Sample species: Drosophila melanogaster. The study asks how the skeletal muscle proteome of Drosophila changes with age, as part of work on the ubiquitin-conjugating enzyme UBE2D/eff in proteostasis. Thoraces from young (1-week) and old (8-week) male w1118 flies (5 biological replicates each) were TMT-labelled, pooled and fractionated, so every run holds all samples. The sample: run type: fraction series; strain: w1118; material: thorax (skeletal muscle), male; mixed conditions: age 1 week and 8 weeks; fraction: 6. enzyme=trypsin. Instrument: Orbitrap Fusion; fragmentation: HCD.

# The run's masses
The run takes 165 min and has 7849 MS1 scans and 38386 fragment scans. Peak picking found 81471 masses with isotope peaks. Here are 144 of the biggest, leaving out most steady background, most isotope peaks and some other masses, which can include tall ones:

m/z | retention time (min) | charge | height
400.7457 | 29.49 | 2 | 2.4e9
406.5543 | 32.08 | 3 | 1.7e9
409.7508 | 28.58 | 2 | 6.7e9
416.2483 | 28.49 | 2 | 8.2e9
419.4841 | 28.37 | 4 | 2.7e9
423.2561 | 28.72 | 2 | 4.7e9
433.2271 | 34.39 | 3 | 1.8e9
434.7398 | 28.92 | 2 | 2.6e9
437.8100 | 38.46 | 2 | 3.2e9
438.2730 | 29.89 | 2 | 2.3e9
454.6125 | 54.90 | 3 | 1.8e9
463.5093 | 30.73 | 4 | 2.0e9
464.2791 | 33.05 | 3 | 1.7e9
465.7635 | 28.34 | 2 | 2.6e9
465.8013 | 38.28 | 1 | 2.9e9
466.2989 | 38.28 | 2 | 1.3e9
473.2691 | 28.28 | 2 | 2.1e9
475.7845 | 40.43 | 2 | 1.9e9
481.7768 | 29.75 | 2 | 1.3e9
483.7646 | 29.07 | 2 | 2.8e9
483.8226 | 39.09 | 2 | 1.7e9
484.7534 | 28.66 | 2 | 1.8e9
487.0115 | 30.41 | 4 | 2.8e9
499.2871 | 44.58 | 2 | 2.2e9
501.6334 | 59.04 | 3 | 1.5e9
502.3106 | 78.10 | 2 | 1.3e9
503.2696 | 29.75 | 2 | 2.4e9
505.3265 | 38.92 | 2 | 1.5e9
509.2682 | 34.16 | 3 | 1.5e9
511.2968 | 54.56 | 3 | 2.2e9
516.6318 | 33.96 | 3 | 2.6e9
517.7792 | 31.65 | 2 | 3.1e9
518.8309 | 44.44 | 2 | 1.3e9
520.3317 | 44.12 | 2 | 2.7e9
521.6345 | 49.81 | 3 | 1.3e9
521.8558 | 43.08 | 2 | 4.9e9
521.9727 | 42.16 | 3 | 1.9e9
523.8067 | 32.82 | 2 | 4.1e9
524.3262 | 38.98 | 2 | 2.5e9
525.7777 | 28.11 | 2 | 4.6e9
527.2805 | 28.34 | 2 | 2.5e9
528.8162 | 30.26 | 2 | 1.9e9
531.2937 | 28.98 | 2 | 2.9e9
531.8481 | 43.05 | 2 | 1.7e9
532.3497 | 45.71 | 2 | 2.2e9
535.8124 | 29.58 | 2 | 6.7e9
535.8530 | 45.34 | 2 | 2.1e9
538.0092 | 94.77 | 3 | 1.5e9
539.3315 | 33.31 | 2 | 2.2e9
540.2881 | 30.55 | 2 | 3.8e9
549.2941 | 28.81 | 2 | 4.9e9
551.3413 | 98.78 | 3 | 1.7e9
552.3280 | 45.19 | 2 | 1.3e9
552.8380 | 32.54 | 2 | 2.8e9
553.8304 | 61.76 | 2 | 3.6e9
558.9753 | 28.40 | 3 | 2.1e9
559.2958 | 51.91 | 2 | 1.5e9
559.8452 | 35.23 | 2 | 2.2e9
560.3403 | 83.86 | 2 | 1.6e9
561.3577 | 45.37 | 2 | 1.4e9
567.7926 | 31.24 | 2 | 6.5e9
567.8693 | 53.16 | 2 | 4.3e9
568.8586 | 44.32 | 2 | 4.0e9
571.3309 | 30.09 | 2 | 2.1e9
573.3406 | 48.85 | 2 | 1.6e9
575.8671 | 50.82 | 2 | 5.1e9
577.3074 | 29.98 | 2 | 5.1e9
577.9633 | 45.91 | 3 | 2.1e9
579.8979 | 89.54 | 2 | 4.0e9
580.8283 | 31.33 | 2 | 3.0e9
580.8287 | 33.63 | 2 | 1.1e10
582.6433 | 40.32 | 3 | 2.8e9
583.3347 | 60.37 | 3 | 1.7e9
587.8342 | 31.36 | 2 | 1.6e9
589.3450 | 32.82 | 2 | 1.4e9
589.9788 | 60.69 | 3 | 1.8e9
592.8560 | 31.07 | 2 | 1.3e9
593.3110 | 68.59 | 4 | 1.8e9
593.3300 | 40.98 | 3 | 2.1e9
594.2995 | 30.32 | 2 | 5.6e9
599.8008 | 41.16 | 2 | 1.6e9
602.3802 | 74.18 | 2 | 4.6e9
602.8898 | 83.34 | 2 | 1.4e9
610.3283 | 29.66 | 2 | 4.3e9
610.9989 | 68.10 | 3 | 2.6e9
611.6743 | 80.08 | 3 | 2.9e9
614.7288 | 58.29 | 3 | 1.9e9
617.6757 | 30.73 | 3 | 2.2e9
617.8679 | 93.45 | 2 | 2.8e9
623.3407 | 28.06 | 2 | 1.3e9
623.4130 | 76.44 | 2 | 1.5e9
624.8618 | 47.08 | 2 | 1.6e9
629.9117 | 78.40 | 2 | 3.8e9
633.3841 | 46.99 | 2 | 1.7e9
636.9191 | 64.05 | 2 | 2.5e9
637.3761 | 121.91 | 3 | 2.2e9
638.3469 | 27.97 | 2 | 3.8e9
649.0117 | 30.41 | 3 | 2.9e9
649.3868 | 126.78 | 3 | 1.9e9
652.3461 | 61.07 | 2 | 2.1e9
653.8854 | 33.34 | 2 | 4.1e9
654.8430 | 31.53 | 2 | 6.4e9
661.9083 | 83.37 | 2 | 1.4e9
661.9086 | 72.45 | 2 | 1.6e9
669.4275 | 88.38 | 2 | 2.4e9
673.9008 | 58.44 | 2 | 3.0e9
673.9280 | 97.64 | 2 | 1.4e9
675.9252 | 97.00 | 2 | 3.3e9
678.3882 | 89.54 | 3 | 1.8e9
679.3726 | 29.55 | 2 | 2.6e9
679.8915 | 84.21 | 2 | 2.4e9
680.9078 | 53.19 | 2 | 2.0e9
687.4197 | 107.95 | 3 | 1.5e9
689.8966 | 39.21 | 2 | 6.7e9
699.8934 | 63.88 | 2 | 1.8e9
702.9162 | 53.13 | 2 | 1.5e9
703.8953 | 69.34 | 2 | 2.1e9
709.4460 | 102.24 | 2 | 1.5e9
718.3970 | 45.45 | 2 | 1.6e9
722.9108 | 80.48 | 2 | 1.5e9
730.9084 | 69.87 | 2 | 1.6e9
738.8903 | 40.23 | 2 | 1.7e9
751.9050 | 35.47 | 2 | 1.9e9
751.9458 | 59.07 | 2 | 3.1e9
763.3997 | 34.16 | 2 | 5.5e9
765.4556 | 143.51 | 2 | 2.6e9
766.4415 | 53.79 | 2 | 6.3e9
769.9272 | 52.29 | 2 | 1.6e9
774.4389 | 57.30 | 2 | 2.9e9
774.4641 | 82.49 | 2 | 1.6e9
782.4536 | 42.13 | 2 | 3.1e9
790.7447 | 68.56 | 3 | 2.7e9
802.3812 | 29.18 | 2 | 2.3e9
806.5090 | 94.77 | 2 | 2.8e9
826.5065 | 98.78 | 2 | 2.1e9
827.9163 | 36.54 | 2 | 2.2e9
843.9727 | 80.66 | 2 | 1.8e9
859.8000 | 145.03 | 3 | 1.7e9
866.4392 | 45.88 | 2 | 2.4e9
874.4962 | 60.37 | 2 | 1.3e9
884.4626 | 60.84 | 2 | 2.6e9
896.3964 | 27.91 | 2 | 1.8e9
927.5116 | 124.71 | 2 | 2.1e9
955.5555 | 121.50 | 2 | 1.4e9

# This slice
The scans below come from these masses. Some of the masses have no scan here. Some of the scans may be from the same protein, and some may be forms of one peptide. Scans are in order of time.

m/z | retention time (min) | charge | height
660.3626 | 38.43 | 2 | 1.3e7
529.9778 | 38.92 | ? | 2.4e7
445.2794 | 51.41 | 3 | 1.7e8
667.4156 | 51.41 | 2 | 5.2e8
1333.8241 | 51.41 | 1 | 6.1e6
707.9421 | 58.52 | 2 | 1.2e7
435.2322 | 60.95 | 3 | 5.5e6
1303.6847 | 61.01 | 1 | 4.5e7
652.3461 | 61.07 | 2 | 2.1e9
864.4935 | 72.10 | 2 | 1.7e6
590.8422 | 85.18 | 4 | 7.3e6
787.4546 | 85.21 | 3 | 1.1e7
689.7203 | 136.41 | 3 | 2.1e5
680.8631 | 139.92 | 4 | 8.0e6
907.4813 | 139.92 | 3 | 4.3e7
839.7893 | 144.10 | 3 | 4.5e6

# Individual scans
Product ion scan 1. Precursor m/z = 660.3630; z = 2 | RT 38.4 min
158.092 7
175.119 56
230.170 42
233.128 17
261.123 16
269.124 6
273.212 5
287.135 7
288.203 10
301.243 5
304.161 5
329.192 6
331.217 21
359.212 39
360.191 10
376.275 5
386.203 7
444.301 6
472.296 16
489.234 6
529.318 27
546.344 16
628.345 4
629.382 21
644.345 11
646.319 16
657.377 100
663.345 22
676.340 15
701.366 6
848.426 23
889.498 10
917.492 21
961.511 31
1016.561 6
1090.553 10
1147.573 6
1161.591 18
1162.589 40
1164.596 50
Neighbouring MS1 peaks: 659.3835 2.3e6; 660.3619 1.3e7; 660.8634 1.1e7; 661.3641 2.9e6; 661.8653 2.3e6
Possible sequences:
- (+229.16)-ELGQPYVER	confident
Ion assignments:
158.092	y1-NH3
175.119	y1
230.170	intact tag
233.128	internal PY-CO
261.123	internal PY
287.135	y2-NH3
304.161	y2
331.217	a1
359.212	b1
360.191	internal PYV
386.203	y3-NH3
444.301	a2
472.296	b2
489.234	internal PYVE
529.318	b3
629.382	a4
646.319	y5-NH3
657.377	b4
663.345	y5
848.426	y7
889.498	a6
917.492	b6
961.511	y8
1016.561	b7

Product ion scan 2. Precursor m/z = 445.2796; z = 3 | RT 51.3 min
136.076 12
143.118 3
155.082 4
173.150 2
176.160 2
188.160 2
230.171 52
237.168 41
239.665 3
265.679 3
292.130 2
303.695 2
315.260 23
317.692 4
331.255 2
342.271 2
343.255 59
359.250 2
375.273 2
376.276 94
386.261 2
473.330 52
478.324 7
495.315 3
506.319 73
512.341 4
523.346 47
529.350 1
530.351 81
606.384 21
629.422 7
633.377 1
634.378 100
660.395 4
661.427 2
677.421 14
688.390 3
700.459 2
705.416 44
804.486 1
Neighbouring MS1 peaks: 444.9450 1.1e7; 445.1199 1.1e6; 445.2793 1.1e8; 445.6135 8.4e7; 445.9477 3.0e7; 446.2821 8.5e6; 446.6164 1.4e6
Possible sequences:
- (+229.16)-IYQAVGPK(+229.16)	confident
Ion assignments:
136.076	imm. Y
155.082	internal GP
230.171	intact tag
237.168	y2²⁺
265.679	y3²⁺
292.130	internal YQ
315.260	a1
343.255	b1
359.250	y1-NH3
376.276	y1
473.330	y2
478.324	a2
506.319	b2
512.341	y3-H2O
530.351	y3
606.384	a3
629.422	y4
634.378	b3
677.421	a4
688.390	b4-NH3
700.459	y5
705.416	b4
804.486	b5

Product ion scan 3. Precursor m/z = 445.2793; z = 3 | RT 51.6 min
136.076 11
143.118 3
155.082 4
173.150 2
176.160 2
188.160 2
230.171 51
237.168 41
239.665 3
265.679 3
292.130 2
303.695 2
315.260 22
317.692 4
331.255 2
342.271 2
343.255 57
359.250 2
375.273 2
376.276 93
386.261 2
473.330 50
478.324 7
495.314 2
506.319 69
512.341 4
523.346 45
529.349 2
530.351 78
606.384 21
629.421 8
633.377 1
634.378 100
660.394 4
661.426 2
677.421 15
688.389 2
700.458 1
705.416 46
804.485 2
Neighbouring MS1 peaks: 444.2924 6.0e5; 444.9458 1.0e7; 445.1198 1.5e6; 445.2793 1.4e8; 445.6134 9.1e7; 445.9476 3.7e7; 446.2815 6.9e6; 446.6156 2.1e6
Same precursor as scan 2 and at about the same time. Recurring here: scan 2's b5, y1, y2, y2²⁺, y3, y3²⁺, y4 and y5.
Possible sequences:
- (+229.16)-IYQAVGPK(+229.16)	confident
Ion assignments:
136.076	imm. Y
155.082	internal GP
230.171	intact tag
237.168	y2²⁺
265.679	y3²⁺
292.130	internal YQ
315.260	a1
343.255	b1
359.250	y1-NH3
376.276	y1
473.330	y2
478.324	a2
506.319	b2
512.341	y3-H2O
530.351	y3
606.384	a3
629.421	y4
634.378	b3
677.421	a4
688.389	b4-NH3
700.458	y5
705.416	b4
804.485	b5

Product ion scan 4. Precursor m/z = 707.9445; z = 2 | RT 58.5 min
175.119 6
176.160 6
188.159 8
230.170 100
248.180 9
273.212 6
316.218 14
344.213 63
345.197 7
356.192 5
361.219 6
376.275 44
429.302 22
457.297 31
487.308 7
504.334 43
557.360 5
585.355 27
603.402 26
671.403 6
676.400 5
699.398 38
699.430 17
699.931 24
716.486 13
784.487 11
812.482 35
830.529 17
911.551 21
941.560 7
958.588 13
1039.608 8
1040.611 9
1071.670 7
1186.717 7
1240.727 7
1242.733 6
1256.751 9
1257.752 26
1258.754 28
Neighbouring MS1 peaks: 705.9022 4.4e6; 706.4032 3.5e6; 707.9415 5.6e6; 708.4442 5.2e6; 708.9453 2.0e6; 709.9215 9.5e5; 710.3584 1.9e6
Possible sequences:
- (+229.16)-NIQNLVQK(+229.16)	confident
Ion assignments:
230.170	intact tag
316.218	a1
344.213	b1
356.192	internal IQN
376.275	y1
429.302	a2
457.297	b2
487.308	y2-NH3
504.334	y2
557.360	a3
585.355	b3
603.402	y3
671.403	a4
699.398	b4
699.430	p-NH3²⁺
699.931	p-NH3²⁺ 13C
716.486	y4
784.487	a5
812.482	b5
830.529	y5
911.551	b6
941.560	y6-NH3
958.588	y6
1039.608	b7
1040.611	b7 13C
1071.670	y7

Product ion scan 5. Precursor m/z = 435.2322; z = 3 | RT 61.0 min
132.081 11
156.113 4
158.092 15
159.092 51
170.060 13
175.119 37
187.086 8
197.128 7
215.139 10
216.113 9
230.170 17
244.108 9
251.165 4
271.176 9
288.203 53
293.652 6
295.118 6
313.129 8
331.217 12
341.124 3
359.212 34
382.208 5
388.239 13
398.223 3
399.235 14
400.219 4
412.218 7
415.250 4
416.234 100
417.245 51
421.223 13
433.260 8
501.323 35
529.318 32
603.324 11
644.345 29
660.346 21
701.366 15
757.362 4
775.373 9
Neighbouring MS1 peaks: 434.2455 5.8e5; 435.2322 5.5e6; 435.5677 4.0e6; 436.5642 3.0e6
Possible sequences:
- (+229.16)-EGIDGWEIR	confident
Ion assignments:
158.092	y1-NH3
159.092	imm. W
175.119	y1
216.113	internal GW-CO
230.170	intact tag
244.108	internal GW
271.176	y2-NH3
288.203	y2
293.652	y4-NH3²⁺
331.217	a1
359.212	b1
388.239	a2
398.223	b2-H2O
399.235	y3-H2O
400.219	y3-NH3
416.234	b2
417.245	y3
501.323	a3
529.318	b3
603.324	y4
644.345	b4
660.346	y5
701.366	b5
757.362	y6-H2O
775.373	y6

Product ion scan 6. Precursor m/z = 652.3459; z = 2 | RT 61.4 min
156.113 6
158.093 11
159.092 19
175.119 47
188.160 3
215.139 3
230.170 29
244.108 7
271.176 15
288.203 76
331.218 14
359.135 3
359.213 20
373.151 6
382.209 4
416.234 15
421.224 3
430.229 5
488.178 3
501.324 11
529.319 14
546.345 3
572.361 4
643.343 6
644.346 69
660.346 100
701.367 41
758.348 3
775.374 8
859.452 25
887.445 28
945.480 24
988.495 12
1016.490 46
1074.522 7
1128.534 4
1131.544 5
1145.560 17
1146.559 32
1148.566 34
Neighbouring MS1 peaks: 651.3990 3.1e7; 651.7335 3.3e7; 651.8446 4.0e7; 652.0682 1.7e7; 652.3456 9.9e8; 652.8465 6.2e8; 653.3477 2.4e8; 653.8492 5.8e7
The same neutral mass as scan 5, at another charge and at about the same time. Shared peaks include scan 5's b2, b3, b4, b5, y1, y2, y5 and y6.
Possible sequences:
- (+229.16)-EGIDGWEIR	confident
Ion assignments:
158.093	y1-NH3
159.092	imm. W
175.119	y1
230.170	intact tag
244.108	internal GW
271.176	y2-NH3
288.203	y2
331.218	a1
359.135	internal DGW
359.213	b1
373.151	internal GWE
416.234	b2
488.178	internal DGWE
501.324	a3
529.319	b3
643.343	p-H2O²⁺
644.346	b4
660.346	y5
701.367	b5
758.348	y6-NH3
775.374	y6
859.452	a6
887.445	b6
945.480	y8
988.495	a7
1016.490	b7

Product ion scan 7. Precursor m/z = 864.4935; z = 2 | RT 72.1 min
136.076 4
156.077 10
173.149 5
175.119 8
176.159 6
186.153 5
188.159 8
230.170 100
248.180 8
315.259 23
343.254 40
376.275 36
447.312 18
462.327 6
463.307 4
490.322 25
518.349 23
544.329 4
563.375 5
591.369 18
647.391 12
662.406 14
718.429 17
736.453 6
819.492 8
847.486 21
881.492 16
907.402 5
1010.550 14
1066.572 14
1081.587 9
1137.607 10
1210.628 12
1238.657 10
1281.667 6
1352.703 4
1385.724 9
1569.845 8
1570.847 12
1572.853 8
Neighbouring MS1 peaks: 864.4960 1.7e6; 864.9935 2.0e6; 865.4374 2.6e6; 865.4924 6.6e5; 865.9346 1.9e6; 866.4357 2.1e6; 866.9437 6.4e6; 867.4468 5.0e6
Possible sequences:
- (+229.16)-LFTAGQYAEAAK(+229.16)	confident
Ion assignments:
136.076	imm. Y
230.170	intact tag
315.259	a1
343.254	b1
376.275	y1
447.312	y2
462.327	a2
490.322	b2
518.349	y3
563.375	a3
591.369	b3
647.391	y4
662.406	b4
718.429	y5
819.492	a6
847.486	b6
881.492	y6
1010.550	b7
1066.572	y8
1081.587	b8
1137.607	y9
1210.628	b9
1238.657	y10
1281.667	b10
1352.703	b11
1385.724	y11

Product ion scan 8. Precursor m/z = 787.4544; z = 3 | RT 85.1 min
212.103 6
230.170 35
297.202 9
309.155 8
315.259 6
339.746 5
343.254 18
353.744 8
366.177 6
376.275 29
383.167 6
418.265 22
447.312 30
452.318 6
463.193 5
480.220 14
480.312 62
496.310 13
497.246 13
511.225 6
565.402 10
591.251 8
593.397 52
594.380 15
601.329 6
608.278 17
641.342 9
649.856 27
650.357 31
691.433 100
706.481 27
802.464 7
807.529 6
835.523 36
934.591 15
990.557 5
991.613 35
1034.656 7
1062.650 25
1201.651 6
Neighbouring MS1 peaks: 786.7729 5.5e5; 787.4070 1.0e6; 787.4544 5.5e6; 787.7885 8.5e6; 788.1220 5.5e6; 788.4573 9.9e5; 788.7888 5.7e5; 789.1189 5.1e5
Possible sequences:
- (+229.16)-LHIIEVGAPPNGNQPFAK(+229.16)	confident
Ion assignments:
212.103	internal PN
230.170	intact tag
297.202	b3²⁺
309.155	internal PPN
315.259	a1
343.254	b1
353.744	b4²⁺
366.177	internal PPNG
376.275	y1
383.167	internal PNGN
418.265	b5²⁺
447.312	y2
452.318	a2
480.220	internal PPNGN
480.312	b2
496.310	b7²⁺
511.225	internal PNGNQ
565.402	a3
593.397	b3
594.380	y3
601.329	y9²⁺
608.278	internal PPNGNQ
641.342	y10-NH3²⁺
649.856	y10²⁺
650.357	y10²⁺ 13C
691.433	y4
706.481	b4
802.464	y5-NH3
807.529	a5
835.523	b5
934.591	b6
990.557	y7
991.613	b7
1034.656	a8
1062.650	b8
1201.651	y9

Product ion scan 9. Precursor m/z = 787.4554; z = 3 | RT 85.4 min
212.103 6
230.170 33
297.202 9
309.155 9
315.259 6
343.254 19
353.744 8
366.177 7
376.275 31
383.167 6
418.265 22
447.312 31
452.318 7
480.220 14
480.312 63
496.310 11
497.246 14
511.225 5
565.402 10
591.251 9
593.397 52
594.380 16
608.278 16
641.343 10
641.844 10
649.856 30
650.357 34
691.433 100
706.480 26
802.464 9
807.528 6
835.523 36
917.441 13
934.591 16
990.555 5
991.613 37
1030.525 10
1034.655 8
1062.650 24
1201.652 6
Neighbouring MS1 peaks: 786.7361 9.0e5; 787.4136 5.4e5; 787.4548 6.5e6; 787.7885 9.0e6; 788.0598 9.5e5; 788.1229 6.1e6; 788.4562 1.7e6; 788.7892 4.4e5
Same precursor as scan 8 and at about the same time. Shared peaks include scan 8's b8, y1, y2, y3, y4, y7, y9 and y10²⁺.
Possible sequences:
- (+229.16)-LHIIEVGAPPNGNQPFAK(+229.16)	confident
Ion assignments:
212.103	internal PN
230.170	intact tag
297.202	b3²⁺
309.155	internal PPN
315.259	a1
343.254	b1
353.744	b4²⁺
366.177	internal PPNG
376.275	y1
383.167	internal PNGN
418.265	b5²⁺
447.312	y2
452.318	a2
480.220	internal PPNGN
480.312	b2
496.310	b7²⁺
511.225	internal PNGNQ
565.402	a3
593.397	b3
594.380	y3
608.278	internal PPNGNQ
641.343	y10-NH3²⁺
641.844	y10-NH3²⁺ 13C
649.856	y10²⁺
650.357	y10²⁺ 13C
691.433	y4
706.480	b4
802.464	y5-NH3
807.528	a5
835.523	b5
934.591	b6
990.555	y7
991.613	b7
1034.655	a8
1062.650	b8
1201.652	y9

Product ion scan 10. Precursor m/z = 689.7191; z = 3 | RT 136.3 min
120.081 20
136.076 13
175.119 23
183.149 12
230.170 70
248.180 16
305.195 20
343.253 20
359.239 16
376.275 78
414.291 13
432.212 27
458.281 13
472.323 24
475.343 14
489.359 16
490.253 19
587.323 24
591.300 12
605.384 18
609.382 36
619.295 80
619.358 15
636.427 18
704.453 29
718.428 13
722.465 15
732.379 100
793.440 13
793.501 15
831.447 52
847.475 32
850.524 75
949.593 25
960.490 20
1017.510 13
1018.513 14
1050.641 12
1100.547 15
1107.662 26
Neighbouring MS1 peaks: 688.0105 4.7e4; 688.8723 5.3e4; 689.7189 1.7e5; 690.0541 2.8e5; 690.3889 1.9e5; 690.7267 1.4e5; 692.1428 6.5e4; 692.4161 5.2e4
Possible sequences:
- (+229.16)-MEEIVEGTVGALHILAR	confident
Ion assignments:
175.119	y1
230.170	intact tag
305.195	y5²⁺
359.239	y3
472.323	y4
490.253	b2
591.300	a3
609.382	y5
619.295	b3
722.465	y6
732.379	b4
793.501	y7
831.447	b5
850.524	y8
949.593	y9
960.490	b6
1017.510	b7
1018.513	b7 13C
1050.641	y10
1100.547	b8-H2O
1107.662	y11

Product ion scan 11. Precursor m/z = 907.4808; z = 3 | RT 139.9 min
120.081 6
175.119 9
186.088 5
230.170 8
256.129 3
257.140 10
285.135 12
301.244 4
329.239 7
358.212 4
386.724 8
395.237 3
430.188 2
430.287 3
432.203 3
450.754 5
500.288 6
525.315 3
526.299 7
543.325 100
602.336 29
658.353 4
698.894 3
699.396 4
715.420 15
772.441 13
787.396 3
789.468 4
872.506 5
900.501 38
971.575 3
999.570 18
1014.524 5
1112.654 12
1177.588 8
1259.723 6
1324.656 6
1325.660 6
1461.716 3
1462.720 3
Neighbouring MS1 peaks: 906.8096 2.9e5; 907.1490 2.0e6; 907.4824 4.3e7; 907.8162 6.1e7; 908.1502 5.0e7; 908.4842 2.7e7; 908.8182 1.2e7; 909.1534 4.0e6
Possible sequences:
- (+229.16)-VTGDLGQVLFHFYNLEDPASIR	confident
Ion assignments:
120.081	imm. F
175.119	y1
186.088	internal GQ
230.170	intact tag
256.129	internal PAS
257.140	internal FH-CO
285.135	internal FH
301.244	a1
329.239	b1
358.212	y3-NH3
430.287	b2
432.203	internal FHF
525.315	y5-H2O
526.299	y5-NH3
543.325	y5
602.336	b4
658.353	y6
698.894	b11²⁺
699.396	b11²⁺ 13C
715.420	b5
772.441	b6
787.396	y7
872.506	a7
900.501	b7
971.575	a8
999.570	b8
1014.524	y9
1112.654	b9
1177.588	y10
1259.723	b10
1324.656	y11
1325.660	y11 13C
1461.716	y12
1462.720	y12 13C

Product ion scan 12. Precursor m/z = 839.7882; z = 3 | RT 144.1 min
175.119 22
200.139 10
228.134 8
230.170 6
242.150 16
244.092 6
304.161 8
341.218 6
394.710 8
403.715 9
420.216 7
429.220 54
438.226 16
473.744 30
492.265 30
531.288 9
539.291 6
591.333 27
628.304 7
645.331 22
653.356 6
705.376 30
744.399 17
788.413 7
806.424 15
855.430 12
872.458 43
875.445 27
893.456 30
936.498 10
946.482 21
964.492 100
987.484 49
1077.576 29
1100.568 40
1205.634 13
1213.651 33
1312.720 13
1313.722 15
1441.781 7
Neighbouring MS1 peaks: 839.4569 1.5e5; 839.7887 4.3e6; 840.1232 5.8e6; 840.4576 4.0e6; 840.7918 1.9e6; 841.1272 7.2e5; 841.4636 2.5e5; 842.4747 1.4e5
Possible sequences:
- (+229.16)-FDVNTSAIQVLIDQVNNLER	confident
Ion assignments:
175.119	y1
200.139	internal QV-CO
228.134	internal QV
230.170	intact tag
242.150	internal IQ
244.092	internal DQ
304.161	y2
341.218	internal IQV
492.265	b2
531.288	y4
591.333	b3
628.304	y5-NH3
645.331	y5
705.376	b4
744.399	y6
788.413	b5-H2O
806.424	b5
855.430	y7-NH3
872.458	y7
875.445	b6-H2O
893.456	b6
936.498	a7
946.482	b7-H2O
964.492	b7
987.484	y8
1077.576	b8
1100.568	y9
1205.634	b9
1213.651	y10
1312.720	y11
1313.722	y11 13C

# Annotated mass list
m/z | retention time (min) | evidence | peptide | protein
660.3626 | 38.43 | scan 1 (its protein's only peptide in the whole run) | (+229.16)-ELGQPYVER | FI24119p1 (T1W1X8) (rests on one peptide)
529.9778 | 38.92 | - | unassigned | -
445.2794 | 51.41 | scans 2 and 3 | (+229.16)-IYQAVGPK(+229.16) | NADH dehydrogenase [ubiquinone] 1 alpha subcomplex subunit 9, mitochondrial (A0A024E3A5)
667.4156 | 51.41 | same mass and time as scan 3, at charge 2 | (+229.16)-IYQAVGPK(+229.16) | NADH dehydrogenase [ubiquinone] 1 alpha subcomplex subunit 9, mitochondrial (A0A024E3A5)
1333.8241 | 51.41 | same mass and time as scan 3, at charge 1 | (+229.16)-IYQAVGPK(+229.16) | NADH dehydrogenase [ubiquinone] 1 alpha subcomplex subunit 9, mitochondrial (A0A024E3A5)
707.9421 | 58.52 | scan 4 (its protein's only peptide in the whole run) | (+229.16)-NIQNLVQK(+229.16) | CG17683 (rests on one peptide)
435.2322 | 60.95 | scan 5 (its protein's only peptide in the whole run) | (+229.16)-EGIDGWEIR | COX5A (rests on one peptide)
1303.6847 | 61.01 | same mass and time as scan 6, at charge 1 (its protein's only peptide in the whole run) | (+229.16)-EGIDGWEIR | COX5A (rests on one peptide)
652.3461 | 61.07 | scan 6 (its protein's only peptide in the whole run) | (+229.16)-EGIDGWEIR | COX5A (rests on one peptide)
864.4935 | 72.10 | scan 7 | (+229.16)-LFTAGQYAEAAK(+229.16) | Chc
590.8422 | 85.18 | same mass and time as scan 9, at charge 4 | (+229.16)-LHIIEVGAPPNGNQPFAK(+229.16) | Chc
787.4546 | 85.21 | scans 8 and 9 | (+229.16)-LHIIEVGAPPNGNQPFAK(+229.16) | Chc
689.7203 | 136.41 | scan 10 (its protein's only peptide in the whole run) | (+229.16)-MEEIVEGTVGALHILAR | arm (rests on one peptide)
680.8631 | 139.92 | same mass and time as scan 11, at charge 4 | (+229.16)-VTGDLGQVLFHFYNLEDPASIR | NADH dehydrogenase [ubiquinone] 1 alpha subcomplex subunit 9, mitochondrial (A0A024E3A5)
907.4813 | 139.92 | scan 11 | (+229.16)-VTGDLGQVLFHFYNLEDPASIR | NADH dehydrogenase [ubiquinone] 1 alpha subcomplex subunit 9, mitochondrial (A0A024E3A5)
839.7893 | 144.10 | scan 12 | (+229.16)-FDVNTSAIQVLIDQVNNLER | Chc

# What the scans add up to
- Scans 2, 3 and 11: 2 peptides of NADH dehydrogenase [ubiquinone] 1 alpha subcomplex subunit 9, mitochondrial (CG6020-RA, A0A024E3A5). These scans cover residues 106-127 and 281-288 of its 416 residues.
- Scans 7, 8, 9 and 12: 3 peptides of Clathrin heavy chain (Chc, P29742). These scans cover residues 228-245, 371-382 and 1076-1095 of its 1678 residues.